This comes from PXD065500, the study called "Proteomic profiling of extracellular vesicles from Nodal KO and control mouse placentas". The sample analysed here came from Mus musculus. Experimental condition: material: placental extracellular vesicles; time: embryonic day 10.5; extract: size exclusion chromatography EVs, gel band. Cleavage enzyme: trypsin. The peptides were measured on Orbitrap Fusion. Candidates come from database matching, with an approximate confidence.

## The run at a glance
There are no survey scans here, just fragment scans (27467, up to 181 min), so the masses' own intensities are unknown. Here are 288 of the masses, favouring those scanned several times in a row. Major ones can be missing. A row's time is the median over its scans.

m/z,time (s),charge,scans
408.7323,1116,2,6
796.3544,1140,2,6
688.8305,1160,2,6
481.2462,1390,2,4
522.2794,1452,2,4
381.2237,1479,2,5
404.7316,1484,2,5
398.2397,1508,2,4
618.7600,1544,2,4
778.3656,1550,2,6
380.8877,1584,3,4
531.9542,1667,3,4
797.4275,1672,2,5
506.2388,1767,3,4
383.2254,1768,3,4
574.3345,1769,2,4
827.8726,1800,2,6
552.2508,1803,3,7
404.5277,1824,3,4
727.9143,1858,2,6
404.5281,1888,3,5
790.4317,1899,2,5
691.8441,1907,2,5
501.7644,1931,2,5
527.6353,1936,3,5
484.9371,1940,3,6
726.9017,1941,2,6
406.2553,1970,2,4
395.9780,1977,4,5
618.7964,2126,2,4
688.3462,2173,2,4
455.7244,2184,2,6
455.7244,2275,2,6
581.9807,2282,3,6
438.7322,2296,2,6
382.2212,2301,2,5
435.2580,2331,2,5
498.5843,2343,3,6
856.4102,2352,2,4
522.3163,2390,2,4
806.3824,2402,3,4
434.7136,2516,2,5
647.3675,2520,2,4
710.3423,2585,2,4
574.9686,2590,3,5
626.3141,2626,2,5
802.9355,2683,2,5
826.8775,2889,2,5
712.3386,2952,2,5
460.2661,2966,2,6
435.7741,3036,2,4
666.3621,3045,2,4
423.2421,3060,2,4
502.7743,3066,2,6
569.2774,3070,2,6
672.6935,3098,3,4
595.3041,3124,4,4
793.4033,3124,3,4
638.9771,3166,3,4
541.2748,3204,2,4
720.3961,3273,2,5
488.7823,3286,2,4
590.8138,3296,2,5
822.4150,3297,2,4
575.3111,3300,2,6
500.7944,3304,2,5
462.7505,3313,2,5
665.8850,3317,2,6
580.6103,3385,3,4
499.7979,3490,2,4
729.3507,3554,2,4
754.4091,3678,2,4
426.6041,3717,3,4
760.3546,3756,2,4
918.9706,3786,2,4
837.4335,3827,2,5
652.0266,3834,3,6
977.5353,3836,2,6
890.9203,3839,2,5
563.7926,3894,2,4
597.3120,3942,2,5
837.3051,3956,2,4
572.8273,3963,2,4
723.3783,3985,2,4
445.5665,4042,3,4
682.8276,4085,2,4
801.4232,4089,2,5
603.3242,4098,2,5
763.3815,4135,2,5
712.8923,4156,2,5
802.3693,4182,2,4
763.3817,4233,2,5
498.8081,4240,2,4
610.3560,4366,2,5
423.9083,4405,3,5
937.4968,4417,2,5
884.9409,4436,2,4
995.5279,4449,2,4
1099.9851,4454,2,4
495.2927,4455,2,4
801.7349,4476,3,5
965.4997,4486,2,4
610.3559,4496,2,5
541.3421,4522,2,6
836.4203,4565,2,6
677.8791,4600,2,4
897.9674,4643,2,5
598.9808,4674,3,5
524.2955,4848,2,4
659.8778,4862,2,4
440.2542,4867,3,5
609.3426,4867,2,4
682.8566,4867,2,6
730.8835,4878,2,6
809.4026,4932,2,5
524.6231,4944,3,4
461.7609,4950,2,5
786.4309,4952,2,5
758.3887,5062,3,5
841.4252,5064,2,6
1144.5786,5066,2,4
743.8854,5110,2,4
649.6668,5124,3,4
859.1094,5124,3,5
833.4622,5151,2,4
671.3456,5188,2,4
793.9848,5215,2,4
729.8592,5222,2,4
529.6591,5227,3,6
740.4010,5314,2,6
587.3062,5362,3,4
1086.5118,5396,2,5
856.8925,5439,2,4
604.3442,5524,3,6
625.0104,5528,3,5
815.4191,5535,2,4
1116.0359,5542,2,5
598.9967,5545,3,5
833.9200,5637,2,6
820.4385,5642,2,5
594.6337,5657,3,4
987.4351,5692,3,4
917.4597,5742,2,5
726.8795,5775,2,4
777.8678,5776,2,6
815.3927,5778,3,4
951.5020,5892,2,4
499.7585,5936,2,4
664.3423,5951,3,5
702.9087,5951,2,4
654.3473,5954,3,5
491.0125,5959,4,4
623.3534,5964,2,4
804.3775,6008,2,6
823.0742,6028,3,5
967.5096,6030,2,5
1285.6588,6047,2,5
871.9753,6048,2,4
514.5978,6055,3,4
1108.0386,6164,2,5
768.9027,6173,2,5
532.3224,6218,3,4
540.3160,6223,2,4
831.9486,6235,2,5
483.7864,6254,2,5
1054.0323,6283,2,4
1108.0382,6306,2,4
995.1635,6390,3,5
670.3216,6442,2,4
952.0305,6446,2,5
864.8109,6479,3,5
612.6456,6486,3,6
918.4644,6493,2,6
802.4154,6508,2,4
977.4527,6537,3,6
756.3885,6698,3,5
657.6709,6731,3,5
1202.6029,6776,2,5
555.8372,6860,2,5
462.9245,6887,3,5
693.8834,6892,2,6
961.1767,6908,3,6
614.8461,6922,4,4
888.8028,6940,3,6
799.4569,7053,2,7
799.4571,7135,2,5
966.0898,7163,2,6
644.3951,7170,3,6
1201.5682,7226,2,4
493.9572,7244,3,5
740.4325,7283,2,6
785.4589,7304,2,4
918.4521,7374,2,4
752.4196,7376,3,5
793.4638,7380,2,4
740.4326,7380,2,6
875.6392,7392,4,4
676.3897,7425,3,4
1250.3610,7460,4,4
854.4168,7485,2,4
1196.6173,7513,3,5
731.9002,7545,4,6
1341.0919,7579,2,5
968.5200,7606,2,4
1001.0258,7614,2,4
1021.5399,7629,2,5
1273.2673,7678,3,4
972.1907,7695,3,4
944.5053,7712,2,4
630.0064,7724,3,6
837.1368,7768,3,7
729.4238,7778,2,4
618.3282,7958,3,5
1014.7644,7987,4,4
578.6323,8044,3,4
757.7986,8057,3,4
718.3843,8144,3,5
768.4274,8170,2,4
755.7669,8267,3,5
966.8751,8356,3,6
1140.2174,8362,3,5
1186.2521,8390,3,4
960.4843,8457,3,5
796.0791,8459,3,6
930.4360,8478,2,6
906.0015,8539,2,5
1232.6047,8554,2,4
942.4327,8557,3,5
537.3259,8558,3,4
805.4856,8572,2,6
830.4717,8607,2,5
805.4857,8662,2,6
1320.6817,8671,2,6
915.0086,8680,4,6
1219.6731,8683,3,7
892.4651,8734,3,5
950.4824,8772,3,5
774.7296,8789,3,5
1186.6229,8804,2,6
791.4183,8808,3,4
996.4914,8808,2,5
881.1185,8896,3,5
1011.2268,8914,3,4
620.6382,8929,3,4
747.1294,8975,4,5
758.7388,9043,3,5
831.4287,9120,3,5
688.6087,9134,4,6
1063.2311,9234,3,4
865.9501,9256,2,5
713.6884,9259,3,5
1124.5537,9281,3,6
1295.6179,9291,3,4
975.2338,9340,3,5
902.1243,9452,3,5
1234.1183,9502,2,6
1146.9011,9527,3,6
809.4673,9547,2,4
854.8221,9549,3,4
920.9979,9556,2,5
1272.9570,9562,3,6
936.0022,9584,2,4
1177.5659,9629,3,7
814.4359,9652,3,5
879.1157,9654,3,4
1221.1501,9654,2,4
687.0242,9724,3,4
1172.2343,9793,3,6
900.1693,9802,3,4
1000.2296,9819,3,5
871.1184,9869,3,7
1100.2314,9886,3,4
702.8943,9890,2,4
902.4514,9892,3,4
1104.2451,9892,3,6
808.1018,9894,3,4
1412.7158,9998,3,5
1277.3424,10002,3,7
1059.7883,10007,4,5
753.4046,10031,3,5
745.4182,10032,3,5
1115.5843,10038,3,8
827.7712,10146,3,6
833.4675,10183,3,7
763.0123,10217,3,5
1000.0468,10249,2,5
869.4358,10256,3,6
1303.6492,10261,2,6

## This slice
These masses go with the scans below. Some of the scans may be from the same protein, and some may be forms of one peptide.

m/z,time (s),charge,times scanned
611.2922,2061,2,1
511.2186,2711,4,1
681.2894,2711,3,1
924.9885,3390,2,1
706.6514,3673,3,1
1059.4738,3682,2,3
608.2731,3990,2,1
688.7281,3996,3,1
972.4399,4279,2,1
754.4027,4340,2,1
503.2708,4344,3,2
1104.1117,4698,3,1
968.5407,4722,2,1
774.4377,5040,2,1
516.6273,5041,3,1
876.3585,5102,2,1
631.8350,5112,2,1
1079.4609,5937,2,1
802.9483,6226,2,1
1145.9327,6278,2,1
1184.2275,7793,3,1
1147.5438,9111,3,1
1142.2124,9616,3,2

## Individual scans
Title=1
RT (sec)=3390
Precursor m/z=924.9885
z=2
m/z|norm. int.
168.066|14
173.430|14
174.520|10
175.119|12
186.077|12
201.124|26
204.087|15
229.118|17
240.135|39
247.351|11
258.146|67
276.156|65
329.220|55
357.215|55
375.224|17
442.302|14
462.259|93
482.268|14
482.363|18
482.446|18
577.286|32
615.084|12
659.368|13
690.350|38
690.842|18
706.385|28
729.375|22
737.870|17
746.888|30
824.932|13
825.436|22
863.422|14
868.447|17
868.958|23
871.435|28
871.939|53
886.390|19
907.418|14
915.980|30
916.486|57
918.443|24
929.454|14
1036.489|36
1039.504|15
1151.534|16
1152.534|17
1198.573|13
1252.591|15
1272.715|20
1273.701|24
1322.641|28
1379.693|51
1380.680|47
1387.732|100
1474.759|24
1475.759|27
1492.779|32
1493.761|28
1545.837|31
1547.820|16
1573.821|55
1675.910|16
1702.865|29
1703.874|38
Interpreted peaks: y2 = 276.156, y3 = 375.224, y4 = 462.259, y5 = 577.286, y11 = 1322.641, y12 = 1379.693, y12^2 = 690.350, y13 = 1492.779, y13^2 = 746.888, y15^2 = 824.932, y16^2 = 868.447, b2 = 201.124, b3 = 258.146, b4 = 357.215, b12 = 1272.715, b13 = 1387.732, b14 = 1474.759, b14^2 = 737.870, b15 = 1573.821, b16 = 1702.865, y13-NH3 = 1475.759, b3-H2O = 240.135, b14-NH3^2 = 729.375, a4 = 329.220, a15 = 1545.837, precursor-H2O^2 = 915.980, precursor-NH3^2 = 916.486, internal VE = 229.118, y12^2 iso1 = 690.842, y15^2 iso1 = 825.436, y16^2 iso1 = 868.958, b12 iso1 = 1273.701, y12 iso1 = 1380.680, y13 iso1 = 1493.761, b16 iso1 = 1703.874
Best match: ISGVIGPYRETVDSVEK 99%

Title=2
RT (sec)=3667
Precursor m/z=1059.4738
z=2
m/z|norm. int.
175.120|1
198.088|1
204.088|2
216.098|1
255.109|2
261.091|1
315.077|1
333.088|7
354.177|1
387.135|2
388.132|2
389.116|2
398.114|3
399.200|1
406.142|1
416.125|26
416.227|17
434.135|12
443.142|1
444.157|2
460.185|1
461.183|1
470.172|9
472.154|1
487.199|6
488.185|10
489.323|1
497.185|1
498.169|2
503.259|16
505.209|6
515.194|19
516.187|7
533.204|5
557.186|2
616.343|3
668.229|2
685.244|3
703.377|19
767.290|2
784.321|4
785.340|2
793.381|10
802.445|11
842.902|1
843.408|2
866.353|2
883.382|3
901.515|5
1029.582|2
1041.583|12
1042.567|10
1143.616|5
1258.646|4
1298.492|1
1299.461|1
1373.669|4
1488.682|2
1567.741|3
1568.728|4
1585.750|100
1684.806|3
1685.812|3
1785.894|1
Interpreted peaks: y1 = 175.120, y4 = 416.227, y5 = 503.259, y6 = 616.343, y7 = 703.377, y8 = 802.445, y9 = 901.515, y10 = 1029.582, y11 = 1143.616, y12 = 1258.646, y13 = 1373.669, y15 = 1585.750, y15^2 = 793.381, y16 = 1684.806, b3 = 333.088, b4 = 434.135, b5 = 533.204, y4-NH3 = 399.200, y15-H2O = 1567.741, y15-NH3 = 1568.728, b3-H2O = 315.077, b4-H2O = 416.125, b5-H2O = 515.194, b12-H2O = 1298.492, a4 = 406.142, a5 = 505.209, internal NT-H2O = 198.088, internal NT = 216.098, internal PDDD = 443.142, internal PDDDN = 557.186, internal PDDDNQ = 685.244, y16 iso1 = 1685.812
Best match: C[+58.0055]GNTVPDDDNQVVSLSPGSR 90%

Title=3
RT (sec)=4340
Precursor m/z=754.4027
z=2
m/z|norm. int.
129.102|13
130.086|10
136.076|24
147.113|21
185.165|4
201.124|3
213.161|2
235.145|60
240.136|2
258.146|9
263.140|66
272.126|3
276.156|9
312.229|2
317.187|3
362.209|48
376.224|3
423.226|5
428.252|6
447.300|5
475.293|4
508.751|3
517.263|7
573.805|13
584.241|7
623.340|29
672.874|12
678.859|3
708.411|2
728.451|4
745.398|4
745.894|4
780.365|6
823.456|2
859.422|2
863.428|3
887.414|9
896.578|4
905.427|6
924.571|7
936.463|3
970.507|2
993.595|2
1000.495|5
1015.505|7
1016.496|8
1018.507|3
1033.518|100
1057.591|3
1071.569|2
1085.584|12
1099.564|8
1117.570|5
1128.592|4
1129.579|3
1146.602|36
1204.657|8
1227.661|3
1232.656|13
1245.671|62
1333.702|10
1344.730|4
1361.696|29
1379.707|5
Interpreted peaks: y1 = 147.113, y2 = 276.156, y3 = 423.226, y4 = 584.241, y6 = 780.365, y7 = 936.463, y8 = 1033.518, y8^2 = 517.263, y9 = 1146.602, y9^2 = 573.805, y10 = 1245.671, y10^2 = 623.340, y11 = 1344.730, y11^2 = 672.874, b2 = 263.140, b3 = 362.209, b4 = 475.293, b6 = 728.451, b8 = 924.571, b9 = 1085.584, b10 = 1232.656, b11 = 1361.696, y1-H2O = 129.102, y1-NH3 = 130.086, y2-H2O = 258.146, y8-H2O = 1015.505, y8-NH3 = 1016.496, y8-NH3^2 = 508.751, y9-H2O = 1128.592, y9-NH3 = 1129.579, y10-H2O = 1227.661, a2 = 235.145, a4 = 447.300, a8 = 896.578, a9 = 1057.591, a10 = 1204.657, a11 = 1333.702, precursor-H2O^2 = 745.398, precursor-NH3^2 = 745.894, internal VL-CO = 185.165, internal VL = 213.161, internal VVL = 312.229, imm Y = 136.076
Best match: YVVLPRPVC[+58.0055]FEK 90%

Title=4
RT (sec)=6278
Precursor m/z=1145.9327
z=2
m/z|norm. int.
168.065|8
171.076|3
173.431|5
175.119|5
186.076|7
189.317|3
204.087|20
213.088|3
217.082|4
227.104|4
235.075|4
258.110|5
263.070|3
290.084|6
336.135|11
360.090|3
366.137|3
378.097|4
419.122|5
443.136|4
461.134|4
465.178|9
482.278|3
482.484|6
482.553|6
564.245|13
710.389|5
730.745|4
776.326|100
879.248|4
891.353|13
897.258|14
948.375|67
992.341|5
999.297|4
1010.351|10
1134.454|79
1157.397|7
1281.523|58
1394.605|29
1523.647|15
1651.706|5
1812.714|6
Interpreted peaks: y1 = 175.119, y2 = 336.135, y3 = 465.178, y4 = 564.245, y6 = 776.326, y7 = 891.353, y8 = 948.375, y9 = 1134.454, y10 = 1281.523, y11 = 1394.605, y12 = 1523.647, y13 = 1651.706, y14 = 1812.714, b2 = 263.070, b7 = 897.258, b8 = 1010.351, b4-H2O = 461.134, b7-H2O = 879.248, b8-H2O = 992.341, a2 = 235.075, internal DP = 213.088, internal SE = 217.082, internal QE = 258.110, internal C[+58.0055]Q = 290.084, internal C[+58.0055]SE-H2O = 360.090, internal C[+58.0055]SE = 378.097, internal EC[+58.0055]Q = 419.122
Best match: TC[+58.0055]SEC[+58.0055]QELFWGDPDVEC[+58.0055]R 90%

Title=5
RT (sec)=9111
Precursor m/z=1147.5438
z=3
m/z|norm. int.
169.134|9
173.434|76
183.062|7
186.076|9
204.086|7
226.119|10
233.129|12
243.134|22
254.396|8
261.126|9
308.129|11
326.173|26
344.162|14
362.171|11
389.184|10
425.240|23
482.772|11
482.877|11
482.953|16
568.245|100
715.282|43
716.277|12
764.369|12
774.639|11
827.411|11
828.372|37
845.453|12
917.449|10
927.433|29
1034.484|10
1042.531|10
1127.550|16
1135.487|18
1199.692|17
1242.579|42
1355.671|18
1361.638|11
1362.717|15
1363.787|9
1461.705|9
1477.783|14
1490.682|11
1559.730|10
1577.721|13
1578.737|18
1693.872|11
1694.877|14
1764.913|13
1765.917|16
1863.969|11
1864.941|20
Interpreted peaks: y2 = 308.129, y4 = 568.245, y5 = 715.282, y6 = 828.372, y7 = 927.433, y9 = 1127.550, y10 = 1242.579, y11 = 1355.671, b2 = 243.134, b7 = 845.453, b13 = 1361.638, b14 = 1490.682, b15 = 1577.721, y6-CH4SO = 764.369, b10-H2O = 1042.531, b15-H2O = 1559.730, internal PQ = 226.119, internal PY-CO = 233.129, internal PY = 261.126, internal PYT-H2O = 344.162, internal PYT = 362.171, internal PQY = 389.184, y5 iso1 = 716.277, b15 iso1 = 1578.737
Best match: LELPQYTASGSDVESPYTFIDSLVLM[+15.9949]PYC[+58.0055]K 90%

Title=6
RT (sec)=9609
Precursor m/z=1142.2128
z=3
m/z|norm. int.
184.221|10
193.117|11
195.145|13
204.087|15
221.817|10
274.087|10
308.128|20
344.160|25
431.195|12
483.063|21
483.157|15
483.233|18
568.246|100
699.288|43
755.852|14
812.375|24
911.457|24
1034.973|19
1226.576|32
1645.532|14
Relative to scan 5, the neutral mass is about 15.99 Da lighter. The peaks in common include scan 5's y2 and y4. Shifted by that mass: that scan's y5 to 699.288, y6 to 812.375, y7 to 911.457, y10 to 1226.576.
Interpreted peaks: y2 = 308.128, y4 = 568.246, y5 = 699.288, y6 = 812.375, y7 = 911.457, y10 = 1226.576
Best match: LELPQYTASGSDVESPYTFIDSLVLMPYC[+58.0055]K 60%

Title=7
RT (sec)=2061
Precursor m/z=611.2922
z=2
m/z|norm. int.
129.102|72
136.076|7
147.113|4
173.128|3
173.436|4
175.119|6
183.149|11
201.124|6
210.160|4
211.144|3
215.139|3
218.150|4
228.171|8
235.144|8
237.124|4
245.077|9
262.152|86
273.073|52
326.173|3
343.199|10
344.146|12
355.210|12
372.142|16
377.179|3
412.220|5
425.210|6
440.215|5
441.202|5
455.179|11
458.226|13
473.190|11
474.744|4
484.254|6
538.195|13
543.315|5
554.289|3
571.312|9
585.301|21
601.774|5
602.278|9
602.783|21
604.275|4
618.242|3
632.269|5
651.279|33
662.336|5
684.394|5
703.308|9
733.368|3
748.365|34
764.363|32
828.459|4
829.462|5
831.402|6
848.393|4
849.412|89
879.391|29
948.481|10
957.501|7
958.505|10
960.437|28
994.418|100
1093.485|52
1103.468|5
Interpreted peaks: y1 = 175.119, y2 = 262.152, y3 = 377.179, y4 = 538.195, y5 = 651.279, y6 = 764.363, y7 = 879.391, y8 = 994.418, y9 = 1093.485, b2 = 228.171, b3 = 343.199, b4 = 458.226, b5 = 571.312, b6 = 684.394, b8 = 960.437, b2-H2O = 210.160, b2-NH3 = 211.144, b3-NH3 = 326.173, b4-NH3 = 441.202, b5-NH3 = 554.289, a5 = 543.315, precursor-NH3^2 = 602.783, internal DDI = 344.146
Best match: KVDDIIC[+58.0055]DSR 90%

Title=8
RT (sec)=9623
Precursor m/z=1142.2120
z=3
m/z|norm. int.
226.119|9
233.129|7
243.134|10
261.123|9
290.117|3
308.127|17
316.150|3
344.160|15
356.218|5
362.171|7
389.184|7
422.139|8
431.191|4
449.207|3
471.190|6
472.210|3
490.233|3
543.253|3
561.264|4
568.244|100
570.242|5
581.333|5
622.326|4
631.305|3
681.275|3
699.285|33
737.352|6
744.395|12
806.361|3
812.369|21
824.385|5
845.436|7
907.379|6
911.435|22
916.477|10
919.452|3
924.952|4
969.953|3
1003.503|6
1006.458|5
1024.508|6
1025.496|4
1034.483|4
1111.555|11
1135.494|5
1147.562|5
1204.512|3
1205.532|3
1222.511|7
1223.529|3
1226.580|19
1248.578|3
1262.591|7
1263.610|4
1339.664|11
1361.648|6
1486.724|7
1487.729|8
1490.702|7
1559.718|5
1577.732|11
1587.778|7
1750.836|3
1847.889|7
Against scan 5, the neutral mass is about 16.00 Da lighter. Recurring here: that scan's b2, b7, b13, b14, b15, y2 and y4. Moved by the same mass: scan 5's y5 to 699.285, y6 to 812.369, y7 to 911.435, y9 to 1111.555, y10 to 1226.580.
Interpreted peaks: y2 = 308.127, y3 = 471.190, y4 = 568.244, y5 = 699.285, y6 = 812.369, y7 = 911.435, y9 = 1111.555, y10 = 1226.580, y11 = 1339.664, y12 = 1486.724, y13 = 1587.778, y14 = 1750.836, y15 = 1847.889, b2 = 243.134, b3 = 356.218, b5 = 581.333, b6 = 744.395, b7 = 845.436, b8 = 916.477, b9 = 1003.503, b11 = 1147.562, b12 = 1262.591, b13 = 1361.648, b14 = 1490.702, b15 = 1577.732, y2-H2O = 290.117, b15-H2O = 1559.718, internal PQ = 226.119, internal PY-CO = 233.129, internal PY = 261.123, internal VES = 316.150, internal PYT-H2O = 344.160, internal PYT = 362.171, internal PQY = 389.184, internal PYC[+58.0055] = 422.139, internal SPYT = 449.207, internal PQYT = 490.233, internal PQYTA = 561.264, internal PYTFI = 622.326, internal PYTFID = 737.352, b12 iso1 = 1263.610, y12 iso1 = 1487.729
Best match: LELPQYTASGSDVESPYTFIDSLVLMPYC[+58.0055]K 90%

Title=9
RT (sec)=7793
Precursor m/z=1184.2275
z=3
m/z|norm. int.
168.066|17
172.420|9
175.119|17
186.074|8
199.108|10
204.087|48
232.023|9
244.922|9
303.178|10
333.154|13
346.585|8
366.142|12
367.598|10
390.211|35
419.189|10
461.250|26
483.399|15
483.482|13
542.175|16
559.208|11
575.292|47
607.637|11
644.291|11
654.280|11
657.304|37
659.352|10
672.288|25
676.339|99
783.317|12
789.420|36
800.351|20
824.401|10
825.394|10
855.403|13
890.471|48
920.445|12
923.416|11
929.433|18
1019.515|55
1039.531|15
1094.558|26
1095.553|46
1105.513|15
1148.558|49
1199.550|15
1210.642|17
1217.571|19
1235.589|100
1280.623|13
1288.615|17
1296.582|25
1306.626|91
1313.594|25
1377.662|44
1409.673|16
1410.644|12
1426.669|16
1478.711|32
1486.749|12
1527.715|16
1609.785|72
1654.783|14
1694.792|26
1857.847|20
Interpreted peaks: y1 = 175.119, y2 = 303.178, y3 = 390.211, y4 = 461.250, y5 = 575.292, y6 = 676.339, y7 = 789.420, y8 = 890.471, y9 = 1019.515, y10 = 1148.558, y11 = 1235.589, y12 = 1306.626, y13 = 1377.662, y14 = 1478.711, y16 = 1694.792, b5 = 559.208, b6 = 672.288, b7 = 800.351, b12 = 1313.594, b13 = 1426.669, b14 = 1527.715, y11-H2O = 1217.571, y12-H2O = 1288.615, y30-H2O^2 = 1609.785, b5-NH3 = 542.175, b6-H2O = 654.280, b7-NH3 = 783.317, b12-NH3 = 1296.582, b13-NH3 = 1409.673, a6 = 644.291
Best match: QADEDIQGTQNLLTSIESETAASEETLTNASQR 99%

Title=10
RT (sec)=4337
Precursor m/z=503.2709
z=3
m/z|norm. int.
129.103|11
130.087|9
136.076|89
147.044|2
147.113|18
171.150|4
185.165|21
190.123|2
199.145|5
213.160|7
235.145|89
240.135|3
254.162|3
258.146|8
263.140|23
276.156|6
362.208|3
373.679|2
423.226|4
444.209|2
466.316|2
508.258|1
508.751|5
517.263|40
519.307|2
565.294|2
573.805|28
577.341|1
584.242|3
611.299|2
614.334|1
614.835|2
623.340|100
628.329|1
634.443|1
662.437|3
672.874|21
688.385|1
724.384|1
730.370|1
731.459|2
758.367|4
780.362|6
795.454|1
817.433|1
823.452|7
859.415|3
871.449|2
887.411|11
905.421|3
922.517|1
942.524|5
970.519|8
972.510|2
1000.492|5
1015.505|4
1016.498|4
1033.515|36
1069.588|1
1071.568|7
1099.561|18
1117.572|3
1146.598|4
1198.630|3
The same neutral mass as scan 3, at another charge and at about the same time. Recurring here: scan 3's y4, y6, y8, y8^2, y9, y9^2, y10^2 and y11^2.
Interpreted peaks: y1 = 147.113, y2 = 276.156, y3 = 423.226, y4 = 584.242, y6 = 780.362, y8 = 1033.515, y8^2 = 517.263, y9 = 1146.598, y9^2 = 573.805, y10^2 = 623.340, y11^2 = 672.874, b2 = 263.140, b3 = 362.208, y1-H2O = 129.103, y1-NH3 = 130.087, y2-H2O = 258.146, y8-H2O = 1015.505, y8-NH3 = 1016.498, y8-H2O^2 = 508.258, y8-NH3^2 = 508.751, y9-NH3^2 = 565.294, y10-H2O^2 = 614.334, a2 = 235.145, internal VV-CO = 171.150, internal VL-CO = 185.165, internal VV = 199.145, internal VL = 213.160, internal PR = 254.162, internal VLPR = 466.316, internal PRPVC[+58.0055] = 611.299, internal PRPVC[+58.0055]F = 758.367, imm Y = 136.076, y10-H2O^2 iso1 = 614.835
Best match: YVVLPRPVC[+58.0055]FEK 90%

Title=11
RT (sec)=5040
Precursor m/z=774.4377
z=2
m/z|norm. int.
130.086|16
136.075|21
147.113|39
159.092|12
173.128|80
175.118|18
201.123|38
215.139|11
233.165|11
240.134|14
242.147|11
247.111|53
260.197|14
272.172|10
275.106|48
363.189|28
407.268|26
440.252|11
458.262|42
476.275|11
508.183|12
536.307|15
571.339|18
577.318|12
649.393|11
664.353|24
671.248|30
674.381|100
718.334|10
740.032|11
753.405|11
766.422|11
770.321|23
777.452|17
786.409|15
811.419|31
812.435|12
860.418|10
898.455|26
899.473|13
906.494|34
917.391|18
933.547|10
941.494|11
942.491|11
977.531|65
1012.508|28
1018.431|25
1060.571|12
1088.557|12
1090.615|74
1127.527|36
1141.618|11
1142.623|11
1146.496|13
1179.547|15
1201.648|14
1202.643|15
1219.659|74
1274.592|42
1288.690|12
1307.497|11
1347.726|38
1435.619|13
Interpreted peaks: y1 = 147.113, y2 = 260.197, y3 = 407.268, y4 = 536.307, y5 = 649.393, y6 = 777.452, y7 = 906.494, y8 = 977.531, y9 = 1090.615, y10 = 1219.659, y11^2 = 674.381, b2 = 201.123, b4 = 458.262, b5 = 571.339, b8 = 899.473, b10 = 1141.618, b11 = 1288.690, y1-NH3 = 130.086, y10-H2O = 1201.648, y10-NH3 = 1202.643, b4-H2O = 440.252, a2 = 173.128, internal QL = 242.147, b10 iso1 = 1142.623
Best match: TVKELAEQLEFIK 99%

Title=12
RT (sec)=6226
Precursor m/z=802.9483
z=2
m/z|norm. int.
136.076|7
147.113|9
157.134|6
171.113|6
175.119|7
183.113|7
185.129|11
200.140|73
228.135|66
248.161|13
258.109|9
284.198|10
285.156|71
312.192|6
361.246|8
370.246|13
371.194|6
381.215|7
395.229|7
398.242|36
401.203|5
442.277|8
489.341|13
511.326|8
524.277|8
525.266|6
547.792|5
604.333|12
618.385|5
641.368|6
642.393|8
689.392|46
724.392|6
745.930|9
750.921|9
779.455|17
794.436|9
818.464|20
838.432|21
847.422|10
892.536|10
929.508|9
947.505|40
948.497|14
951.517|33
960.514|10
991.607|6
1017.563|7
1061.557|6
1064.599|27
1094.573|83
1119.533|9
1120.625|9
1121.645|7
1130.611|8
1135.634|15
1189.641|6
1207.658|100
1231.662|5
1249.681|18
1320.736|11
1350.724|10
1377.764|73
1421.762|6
Interpreted peaks: y1 = 147.113, y2 = 248.161, y3 = 361.246, y4 = 489.341, y5 = 618.385, y7 = 818.464, y8 = 947.505, y9 = 1094.573, y9^2 = 547.792, y10 = 1207.658, y10^2 = 604.333, y11 = 1320.736, y12 = 1377.764, y13^2 = 745.930, b2 = 228.135, b3 = 285.156, b4 = 398.242, b5 = 511.326, y10-H2O = 1189.641, b4-NH3 = 381.215, b6-NH3 = 641.368, a2 = 200.140, a4 = 370.246, precursor-NH3^2 = 794.436, internal IG = 171.113, internal IGI = 284.198, y8 iso1 = 948.497
Best match: NIGILFEEAEKLTK 99%

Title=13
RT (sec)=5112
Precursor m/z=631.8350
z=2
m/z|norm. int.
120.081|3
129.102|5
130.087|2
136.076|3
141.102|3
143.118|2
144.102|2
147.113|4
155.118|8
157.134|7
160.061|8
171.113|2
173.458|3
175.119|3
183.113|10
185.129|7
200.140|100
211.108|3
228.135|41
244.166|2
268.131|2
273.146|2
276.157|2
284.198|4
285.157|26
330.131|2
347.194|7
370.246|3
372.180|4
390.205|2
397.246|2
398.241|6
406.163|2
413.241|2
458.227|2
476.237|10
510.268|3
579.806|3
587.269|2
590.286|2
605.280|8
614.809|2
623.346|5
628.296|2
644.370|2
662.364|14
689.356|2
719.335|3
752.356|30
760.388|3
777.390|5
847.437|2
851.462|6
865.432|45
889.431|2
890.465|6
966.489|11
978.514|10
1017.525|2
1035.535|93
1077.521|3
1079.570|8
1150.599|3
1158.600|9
Relative to scan 12, this peptide measures about 342.23 Da lighter. Recurring here: scan 12's b2, b3, b4 and y1. Moved by the same mass: scan 12's y5 to 276.157 (y2 here), y7 to 476.237 (y4 here), y8 to 605.280 (y5 here), y9 to 752.356 (y6 here), y10 to 865.432 (y7 here).
Interpreted peaks: y1 = 147.113, y2 = 276.157, y3 = 347.194, y4 = 476.237, y5 = 605.280, y6 = 752.356, y7 = 865.432, y8 = 978.514, y9 = 1035.535, b2 = 228.135, b3 = 285.157, b4 = 398.241, y1-H2O = 129.102, y1-NH3 = 130.087, y4-H2O = 458.227, y5-H2O = 587.269, y9-H2O = 1017.525, b2-NH3 = 211.108, b3-NH3 = 268.131, a2 = 200.140, a4 = 370.246, internal IG-CO = 143.118, internal IG = 171.113, internal IGI = 284.198, internal EEA = 330.131, internal LFE = 390.205, internal FEE = 406.163, imm F = 120.081
Best match: NIGILFEEAEK 99%
Likely also present: LALDVEIATYR/2 at m/z 632.35, with y1 = 175.119, b2 = 185.129, b4 = 413.241, y4 = 510.268, y5 = 623.346, y7 = 851.462, y8 = 966.489, y9 = 1079.570, y10 = 1150.599

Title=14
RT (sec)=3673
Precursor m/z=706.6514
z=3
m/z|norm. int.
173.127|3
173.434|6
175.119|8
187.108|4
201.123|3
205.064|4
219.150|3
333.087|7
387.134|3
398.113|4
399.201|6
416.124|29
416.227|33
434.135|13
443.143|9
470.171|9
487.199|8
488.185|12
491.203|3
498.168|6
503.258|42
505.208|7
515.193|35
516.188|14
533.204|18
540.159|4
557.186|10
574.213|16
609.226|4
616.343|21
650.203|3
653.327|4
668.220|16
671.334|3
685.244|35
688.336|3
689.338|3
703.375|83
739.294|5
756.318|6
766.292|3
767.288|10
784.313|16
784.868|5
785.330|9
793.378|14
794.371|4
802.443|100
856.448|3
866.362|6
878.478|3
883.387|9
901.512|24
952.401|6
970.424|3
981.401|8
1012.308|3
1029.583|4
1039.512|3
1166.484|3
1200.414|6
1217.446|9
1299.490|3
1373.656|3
Same neutral mass as scan 2, in a different charge state and at about the same time. Shared peaks include that scan's y1, y4, y5, y6, y7, y8, y9 and y15^2.
Interpreted peaks: y1 = 175.119, y4 = 416.227, y5 = 503.258, y6 = 616.343, y7 = 703.375, y8 = 802.443, y9 = 901.512, y15^2 = 793.378, b3 = 333.087, b4 = 434.135, b5 = 533.204, b11 = 1217.446, y4-NH3 = 399.201, y15-NH3^2 = 784.868, b4-H2O = 416.124, b5-H2O = 515.193, b11-NH3 = 1200.414, b12-NH3 = 1299.490, a5 = 505.208, internal TV-CO = 173.127, internal VS = 187.108, internal TV = 201.123, internal PDDD = 443.143, internal PDDDN = 557.186, internal PDDDNQ = 685.244, b5-H2O iso1 = 516.188
Best match: C[+58.0055]GNTVPDDDNQVVSLSPGSR 90%

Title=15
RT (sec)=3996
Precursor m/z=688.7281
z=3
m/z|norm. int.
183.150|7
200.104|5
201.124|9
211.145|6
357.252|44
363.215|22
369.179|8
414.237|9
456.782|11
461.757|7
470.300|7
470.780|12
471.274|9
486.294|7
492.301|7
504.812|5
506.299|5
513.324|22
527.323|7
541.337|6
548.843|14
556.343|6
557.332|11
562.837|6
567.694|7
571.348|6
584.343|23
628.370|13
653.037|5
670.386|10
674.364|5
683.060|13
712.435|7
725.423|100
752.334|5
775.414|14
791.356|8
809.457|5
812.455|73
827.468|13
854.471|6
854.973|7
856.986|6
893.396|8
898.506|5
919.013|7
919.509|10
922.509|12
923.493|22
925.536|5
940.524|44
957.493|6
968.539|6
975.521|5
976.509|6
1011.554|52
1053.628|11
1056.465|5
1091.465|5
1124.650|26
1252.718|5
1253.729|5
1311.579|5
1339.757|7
Interpreted peaks: y3 = 357.252, y4 = 486.294, y5 = 557.332, y6 = 628.370, y7 = 725.423, y7^2 = 363.215, y8 = 812.455, y10 = 1011.554, y17^2 = 919.013, y18^2 = 968.539, b5 = 584.343, b6 = 712.435, b7 = 827.468, b7^2 = 414.237, b8^2 = 470.780, b9 = 1053.628, b9^2 = 527.323, b10^2 = 562.837, b12 = 1339.757, b12^2 = 670.386, b16^2 = 854.471, b2-NH3 = 211.145, b7-H2O = 809.457, a5 = 556.343, precursor-NH3^3 = 683.060, internal AQ = 200.104, internal PAAE = 369.179, internal IKDI = 470.300, b8^2 iso1 = 471.274, b16^2 iso1 = 854.973, y17^2 iso1 = 919.509
Best match: KVNEIKDILAQSPAAEPLK 99%

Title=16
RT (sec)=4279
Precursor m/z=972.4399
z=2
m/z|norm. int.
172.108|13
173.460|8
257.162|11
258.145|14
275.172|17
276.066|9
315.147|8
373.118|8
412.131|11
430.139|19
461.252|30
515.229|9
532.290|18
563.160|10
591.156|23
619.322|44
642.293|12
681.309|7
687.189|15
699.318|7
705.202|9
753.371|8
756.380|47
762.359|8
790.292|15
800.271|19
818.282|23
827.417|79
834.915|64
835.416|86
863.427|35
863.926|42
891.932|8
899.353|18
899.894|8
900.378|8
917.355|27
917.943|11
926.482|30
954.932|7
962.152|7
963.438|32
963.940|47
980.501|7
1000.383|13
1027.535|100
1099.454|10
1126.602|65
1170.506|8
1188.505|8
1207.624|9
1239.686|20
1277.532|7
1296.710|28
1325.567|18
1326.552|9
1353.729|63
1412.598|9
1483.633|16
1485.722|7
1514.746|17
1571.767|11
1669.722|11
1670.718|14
Interpreted peaks: y2 = 275.172, y3 = 461.252, y4 = 532.290, y5 = 619.322, y6 = 756.380, y7 = 827.417, y8 = 926.482, y9 = 1027.535, y10 = 1126.602, y11 = 1239.686, y12 = 1296.710, y13 = 1353.729, y14 = 1514.746, y15 = 1571.767, y16^2 = 834.915, y17^2 = 863.427, y18^2 = 891.932, b3 = 276.066, b4 = 373.118, b5 = 430.139, b6 = 591.156, b8 = 705.202, b9 = 818.282, b10 = 917.355, b13 = 1188.505, b14 = 1325.567, b15 = 1412.598, b16 = 1483.633, b17 = 1669.722, y2-H2O = 257.162, y2-NH3 = 258.145, b5-H2O = 412.131, b8-H2O = 687.189, b9-H2O = 800.271, b11-H2O = 1000.383, b12-H2O = 1099.454, a6 = 563.160, a9 = 790.292, precursor-H2O^2 = 963.438, internal WQ = 315.147, y16^2 iso1 = 835.416, y17^2 iso1 = 863.926, precursor-H2O^2 iso1 = 963.940, b14 iso1 = 1326.552, b17 iso1 = 1670.718
Best match: C[+58.0055]GGPGC[+58.0055]GGLVTVAHSAWQK 90%

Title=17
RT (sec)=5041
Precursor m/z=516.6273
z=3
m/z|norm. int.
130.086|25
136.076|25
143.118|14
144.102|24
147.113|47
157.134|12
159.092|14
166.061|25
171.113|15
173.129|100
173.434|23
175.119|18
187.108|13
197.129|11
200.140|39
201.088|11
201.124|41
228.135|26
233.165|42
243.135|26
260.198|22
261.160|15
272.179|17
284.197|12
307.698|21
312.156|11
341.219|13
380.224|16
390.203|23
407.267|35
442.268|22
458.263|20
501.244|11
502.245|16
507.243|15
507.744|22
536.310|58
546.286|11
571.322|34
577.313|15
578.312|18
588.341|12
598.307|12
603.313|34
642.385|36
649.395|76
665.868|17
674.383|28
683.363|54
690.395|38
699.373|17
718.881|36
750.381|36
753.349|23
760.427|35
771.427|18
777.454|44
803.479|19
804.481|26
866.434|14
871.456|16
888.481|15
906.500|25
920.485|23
The same neutral mass as scan 11, in a different charge state and at about the same time. Recurring here: that scan's y1, y2, y3, y4, y5, y6, y7 and y11^2.
Interpreted peaks: y1 = 147.113, y2 = 260.198, y3 = 407.267, y4 = 536.310, y5 = 649.395, y6 = 777.454, y7 = 906.500, y11^2 = 674.383, b2 = 201.124, b4 = 458.263, b6 = 642.385, b7 = 771.427, y1-NH3 = 130.086, y6-NH3 = 760.427, y6-H2O^2 = 380.224, y7-H2O = 888.481, y11-NH3^2 = 665.868, a2 = 173.129, internal AE = 201.088, internal FI-CO = 233.165, internal EL = 243.135, internal FI = 261.160, internal LEF = 390.203, internal KELA = 442.268
Best match: TVKELAEQLEFIK 99%

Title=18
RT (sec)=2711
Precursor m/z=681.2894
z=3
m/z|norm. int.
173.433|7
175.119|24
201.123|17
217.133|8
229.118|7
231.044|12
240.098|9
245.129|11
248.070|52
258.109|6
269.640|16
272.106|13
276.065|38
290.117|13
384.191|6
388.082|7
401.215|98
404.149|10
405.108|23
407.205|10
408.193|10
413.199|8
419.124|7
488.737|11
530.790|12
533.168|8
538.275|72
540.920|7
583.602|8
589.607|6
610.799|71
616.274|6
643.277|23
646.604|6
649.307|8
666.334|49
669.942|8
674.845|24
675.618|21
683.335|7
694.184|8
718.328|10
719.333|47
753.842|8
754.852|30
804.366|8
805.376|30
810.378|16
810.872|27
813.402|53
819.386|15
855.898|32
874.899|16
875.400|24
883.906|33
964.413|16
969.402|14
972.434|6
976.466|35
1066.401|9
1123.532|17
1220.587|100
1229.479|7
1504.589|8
Interpreted peaks: y1 = 175.119, y3 = 401.215, y4 = 538.275, y4^2 = 269.640, y5 = 666.334, y6 = 813.402, y6^2 = 407.205, y7 = 976.466, y7^2 = 488.737, y8 = 1123.532, y9 = 1220.587, y9^2 = 610.799, y10^2 = 674.845, y12^2 = 819.386, y13^2 = 883.906, y13^3 = 589.607, y14^2 = 964.413, y14^3 = 643.277, b2 = 276.065, b3 = 405.108, b4 = 533.168, b5 = 694.184, b8 = 1066.401, b11 = 1504.589, y3-NH3 = 384.191, y5-NH3 = 649.307, y12-H2O^2 = 810.378, y12-NH3^2 = 810.872, y13-H2O^2 = 874.899, b3-NH3 = 388.082, a2 = 248.070, precursor-NH3^3 = 675.618, internal PF-CO = 217.133, internal EQ-H2O = 240.098, internal PF = 245.129, internal EQ = 258.109, internal C[+58.0055]K = 290.117, internal PFY = 408.193, internal FQH = 413.199, internal C[+58.0055]EQ = 419.124, y13-H2O^2 iso1 = 875.400
Best match: NC[+58.0055]EQC[+58.0055]KPFYFQHPER 90%

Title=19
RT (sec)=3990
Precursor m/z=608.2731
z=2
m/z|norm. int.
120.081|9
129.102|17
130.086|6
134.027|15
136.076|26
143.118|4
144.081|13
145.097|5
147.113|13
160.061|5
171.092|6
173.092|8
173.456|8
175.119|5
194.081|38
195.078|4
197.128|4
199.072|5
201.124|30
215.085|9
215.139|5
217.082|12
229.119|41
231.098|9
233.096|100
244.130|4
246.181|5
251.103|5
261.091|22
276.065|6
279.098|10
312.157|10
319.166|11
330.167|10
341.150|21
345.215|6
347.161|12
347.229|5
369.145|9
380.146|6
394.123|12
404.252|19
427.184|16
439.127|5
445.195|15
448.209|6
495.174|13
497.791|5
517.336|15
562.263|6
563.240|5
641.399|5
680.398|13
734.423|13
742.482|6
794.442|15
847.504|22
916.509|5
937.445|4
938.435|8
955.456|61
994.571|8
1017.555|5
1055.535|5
Interpreted peaks: y1 = 147.113, y2 = 246.181, y3 = 347.229, y4 = 404.252, y5 = 517.336, y6 = 680.398, y7 = 794.442, y8 = 955.456, b2 = 261.091, y1-H2O = 129.102, y1-NH3 = 130.086, y8-H2O = 937.445, y8-NH3 = 938.435, a1 = 134.027, a2 = 233.096, internal TV = 201.124, internal C[+58.0055]N = 276.065, internal C[+58.0055]NY = 439.127, imm Y = 136.076
Best match: C[+58.0055]VC[+58.0055]NYLGTVK 90%

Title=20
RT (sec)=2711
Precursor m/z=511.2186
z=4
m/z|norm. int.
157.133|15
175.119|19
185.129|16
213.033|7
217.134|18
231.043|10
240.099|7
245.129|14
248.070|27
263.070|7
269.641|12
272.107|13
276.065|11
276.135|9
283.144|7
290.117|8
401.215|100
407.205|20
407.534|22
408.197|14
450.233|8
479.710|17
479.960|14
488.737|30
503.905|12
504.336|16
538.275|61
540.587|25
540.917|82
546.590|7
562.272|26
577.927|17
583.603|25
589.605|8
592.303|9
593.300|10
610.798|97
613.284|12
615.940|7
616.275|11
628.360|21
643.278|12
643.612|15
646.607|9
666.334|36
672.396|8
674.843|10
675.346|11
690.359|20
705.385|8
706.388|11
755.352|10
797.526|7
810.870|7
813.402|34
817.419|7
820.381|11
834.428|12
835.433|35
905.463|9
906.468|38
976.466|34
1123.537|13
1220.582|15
The same neutral mass as scan 18, at another charge and at about the same time. Recurring here: that scan's y7, y7^2, y8, y9, y9^2, y10^2, y13^3 and y14^3.
Interpreted peaks: y1 = 175.119, y3 = 401.215, y4 = 538.275, y4^2 = 269.641, y5 = 666.334, y6 = 813.402, y6^2 = 407.205, y7 = 976.466, y7^2 = 488.737, y8 = 1123.537, y8^2 = 562.272, y9 = 1220.582, y9^2 = 610.798, y9^3 = 407.534, y10^2 = 674.843, y10^3 = 450.233, y11^2 = 755.352, y11^3 = 503.905, y12^3 = 546.590, y13^3 = 589.605, y14^3 = 643.278, b2 = 276.065, y12-NH3^2 = 810.870, a2 = 248.070, internal PF-CO = 217.134, internal PF = 245.129, internal FQ = 276.135, internal C[+58.0055]K = 290.117, internal PFY = 408.197, internal PFYFQH = 820.381, y14^3 iso1 = 643.612, y10^2 iso1 = 675.346
Best match: NC[+58.0055]EQC[+58.0055]KPFYFQHPER 90%

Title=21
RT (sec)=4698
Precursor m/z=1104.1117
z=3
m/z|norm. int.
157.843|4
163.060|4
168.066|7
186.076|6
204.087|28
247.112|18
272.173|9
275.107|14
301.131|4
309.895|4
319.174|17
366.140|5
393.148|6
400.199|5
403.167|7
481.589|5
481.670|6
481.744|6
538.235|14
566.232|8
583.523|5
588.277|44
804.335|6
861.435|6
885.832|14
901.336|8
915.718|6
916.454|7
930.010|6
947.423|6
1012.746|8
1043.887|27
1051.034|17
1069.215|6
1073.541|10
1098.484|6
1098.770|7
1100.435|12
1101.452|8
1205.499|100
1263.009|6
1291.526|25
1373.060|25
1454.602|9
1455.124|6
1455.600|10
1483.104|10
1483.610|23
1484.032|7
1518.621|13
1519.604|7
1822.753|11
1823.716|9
Interpreted peaks: y3 = 319.174, y6 = 588.277, y15^2 = 885.832, y19^2 = 1043.887, y20^2 = 1100.435, y22^2 = 1205.499, y23^2 = 1263.009, y24^2 = 1291.526, y25^2 = 1373.060, y26^2 = 1454.602, y27^2 = 1483.104, y28^2 = 1518.621, y28^3 = 1012.746, b2 = 275.107, b4 = 403.167, b5 = 566.232, b8 = 901.336, a2 = 247.112, a5 = 538.235, y26^2 iso1 = 1455.124, y27^2 iso1 = 1483.610
Best match: C[+58.0055]LAGYYGDPIIGSGDHC[+58.0055]RPC[+58.0055]PC[+58.0055]PDGPDSGR 90%

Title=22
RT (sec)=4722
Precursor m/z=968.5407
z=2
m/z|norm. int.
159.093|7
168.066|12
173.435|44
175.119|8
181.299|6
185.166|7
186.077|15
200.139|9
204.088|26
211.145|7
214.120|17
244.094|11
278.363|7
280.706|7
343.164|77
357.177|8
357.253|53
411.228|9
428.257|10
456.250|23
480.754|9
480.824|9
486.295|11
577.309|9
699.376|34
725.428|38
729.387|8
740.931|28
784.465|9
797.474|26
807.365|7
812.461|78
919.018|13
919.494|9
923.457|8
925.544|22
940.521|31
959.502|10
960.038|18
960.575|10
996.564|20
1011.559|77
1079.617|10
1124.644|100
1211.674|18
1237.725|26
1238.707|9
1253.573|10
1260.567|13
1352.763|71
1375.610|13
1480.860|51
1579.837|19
Against scan 15, this peptide measures about 128.10 Da lighter. The peaks in common include scan 15's y3, y4, y7, y10 and y17^2. Moved by the same mass: that scan's b5 to 456.250 (b4 here), b7 to 699.376 (b6 here), b9 to 925.544 (b8 here), b12 to 1211.674 (b11 here).
Interpreted peaks: y3 = 357.253, y4 = 486.295, y7 = 725.428, y9 = 940.521, y10 = 1011.559, y12 = 1237.725, y13 = 1352.763, y14 = 1480.860, y14^2 = 740.931, y15^2 = 797.474, y17^2 = 919.018, b2 = 214.120, b3 = 343.164, b4 = 456.250, b6 = 699.376, b7 = 812.461, b8 = 925.544, b10 = 1124.644, b11 = 1211.674, b15 = 1579.837, a4 = 428.257, a7 = 784.465, precursor-NH3^2 = 960.038, internal PL = 211.145, internal NE = 244.094, internal NEI = 357.177, internal AEPL = 411.228, y12 iso1 = 1238.707
Best match: VNEIKDILAQSPAAEPLK 99%

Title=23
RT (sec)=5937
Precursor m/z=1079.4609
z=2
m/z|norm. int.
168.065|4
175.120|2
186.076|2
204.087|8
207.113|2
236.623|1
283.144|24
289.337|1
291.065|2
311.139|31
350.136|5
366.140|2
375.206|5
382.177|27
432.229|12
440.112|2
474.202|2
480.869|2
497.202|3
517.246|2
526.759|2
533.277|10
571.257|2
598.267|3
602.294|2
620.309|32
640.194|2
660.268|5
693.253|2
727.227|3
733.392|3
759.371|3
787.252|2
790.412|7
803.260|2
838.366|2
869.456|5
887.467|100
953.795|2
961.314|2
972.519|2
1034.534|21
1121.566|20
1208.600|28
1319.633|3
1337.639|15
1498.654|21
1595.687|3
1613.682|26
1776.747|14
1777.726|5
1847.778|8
Interpreted peaks: y3 = 375.206, y4 = 432.229, y5 = 533.277, y6 = 620.309, y7 = 733.392, y8 = 790.412, y9 = 887.467, y10 = 1034.534, y11 = 1121.566, y12 = 1208.600, y13 = 1337.639, y14 = 1498.654, y15 = 1613.682, y16 = 1776.747, y17 = 1847.778, b2 = 311.139, b3 = 382.177, b5 = 660.268, y6-H2O = 602.294, y9-H2O = 869.456, y13-H2O = 1319.633, y15-H2O = 1595.687, a2 = 283.144, internal C[+58.0055]E = 291.065, internal AYD = 350.136, internal YDC[+58.0055] = 440.112, internal FAYD = 497.202, y16 iso1 = 1777.726
Best match: YFAYDC[+58.0055]ESSFPGISTGPMK 90%

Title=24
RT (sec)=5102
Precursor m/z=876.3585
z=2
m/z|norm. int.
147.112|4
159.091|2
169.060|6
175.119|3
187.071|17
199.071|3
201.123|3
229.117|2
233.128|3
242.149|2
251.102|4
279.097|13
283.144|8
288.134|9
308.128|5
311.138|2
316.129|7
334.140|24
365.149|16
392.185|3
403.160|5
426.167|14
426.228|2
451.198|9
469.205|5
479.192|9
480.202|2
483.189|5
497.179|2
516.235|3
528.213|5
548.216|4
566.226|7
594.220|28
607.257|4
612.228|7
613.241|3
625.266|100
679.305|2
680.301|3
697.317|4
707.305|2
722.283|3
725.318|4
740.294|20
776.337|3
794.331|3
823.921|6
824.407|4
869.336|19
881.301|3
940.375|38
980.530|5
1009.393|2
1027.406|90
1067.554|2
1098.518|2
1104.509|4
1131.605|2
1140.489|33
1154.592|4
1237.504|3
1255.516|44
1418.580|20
Interpreted peaks: y1 = 147.112, y2 = 308.128, y3 = 365.149, y4 = 528.213, y5 = 625.266, y6 = 740.294, y7 = 869.336, y8 = 940.375, y9 = 1027.406, y10 = 1140.489, y11 = 1255.516, y12 = 1418.580, b2 = 187.071, b3 = 334.140, b5 = 612.228, b6 = 725.318, y6-H2O = 722.283, y7-H2O^2 = 426.167, y9-H2O = 1009.393, y11-H2O = 1237.504, b2-H2O = 169.060, b3-H2O = 316.129, b4-H2O = 479.192, b5-H2O = 594.220, b6-H2O = 707.305, b7-H2O = 794.331, a6 = 697.317, internal LS = 201.123, internal DL = 229.117, internal YD-CO = 251.102, internal YD = 279.097, internal FY-CO = 283.144, internal FY = 311.138, internal YDL = 392.185, internal GFYD = 483.189, b4-H2O iso1 = 480.202, b5 iso1 = 613.241
Best match: EGFYDLSAEDPYGC[+58.0055]K 90%

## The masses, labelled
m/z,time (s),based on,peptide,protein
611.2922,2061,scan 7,KVDDIIC[+58.0055]DSR,Lamb1
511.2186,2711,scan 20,NC[+58.0055]EQC[+58.0055]KPFYFQHPER,Lamb1
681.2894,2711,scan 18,NC[+58.0055]EQC[+58.0055]KPFYFQHPER,Lamb1
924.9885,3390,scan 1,ISGVIGPYRETVDSVEK,Lamb1
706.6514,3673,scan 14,C[+58.0055]GNTVPDDDNQVVSLSPGSR,Lamb1
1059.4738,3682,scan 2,C[+58.0055]GNTVPDDDNQVVSLSPGSR,Lamb1
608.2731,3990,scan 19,C[+58.0055]VC[+58.0055]NYLGTVK,Lamb1
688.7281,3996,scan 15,KVNEIKDILAQSPAAEPLK,Lamb1
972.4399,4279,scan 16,C[+58.0055]GGPGC[+58.0055]GGLVTVAHSAWQK,Lamb1
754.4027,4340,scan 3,YVVLPRPVC[+58.0055]FEK,Lamb1
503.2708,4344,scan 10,YVVLPRPVC[+58.0055]FEK,Lamb1
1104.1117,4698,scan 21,C[+58.0055]LAGYYGDPIIGSGDHC[+58.0055]RPC[+58.0055]PC[+58.0055]PDGPDSGR,Lamb1
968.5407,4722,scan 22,VNEIKDILAQSPAAEPLK,Lamb1
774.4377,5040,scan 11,TVKELAEQLEFIK,Lamb1
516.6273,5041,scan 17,TVKELAEQLEFIK,Lamb1
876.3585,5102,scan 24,EGFYDLSAEDPYGC[+58.0055]K,Lamb1
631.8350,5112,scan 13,NIGILFEEAEK,Lamb1
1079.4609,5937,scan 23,YFAYDC[+58.0055]ESSFPGISTGPMK,Lamb1
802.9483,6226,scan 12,NIGILFEEAEKLTK,Lamb1
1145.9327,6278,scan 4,TC[+58.0055]SEC[+58.0055]QELFWGDPDVEC[+58.0055]R,Lamb1
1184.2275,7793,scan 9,QADEDIQGTQNLLTSIESETAASEETLTNASQR,Lamb1
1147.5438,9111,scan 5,LELPQYTASGSDVESPYTFIDSLVLM[+15.9949]PYC[+58.0055]K,Lamb1
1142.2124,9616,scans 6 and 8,LELPQYTASGSDVESPYTFIDSLVLMPYC[+58.0055]K,Lamb1

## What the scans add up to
- Scans 1, 2, 3, 4, 5, 7, 8, 9, 10, 11, 12, 13, 14, 15, 16, 17, 18, 19, 20, 21, 22, 23 and 24: 18 peptides of Laminin subunit beta-1 (Lamb1, P02469). These scans cover residues 165-193, 373-387, 442-456, 643-674, 682-711, 898-927, 1028-1037, 1113-1130, 1209-1258, 1298-1310, 1425-1443 and 1615-1647 of its 1786 residues. Scan 6 may belong here too.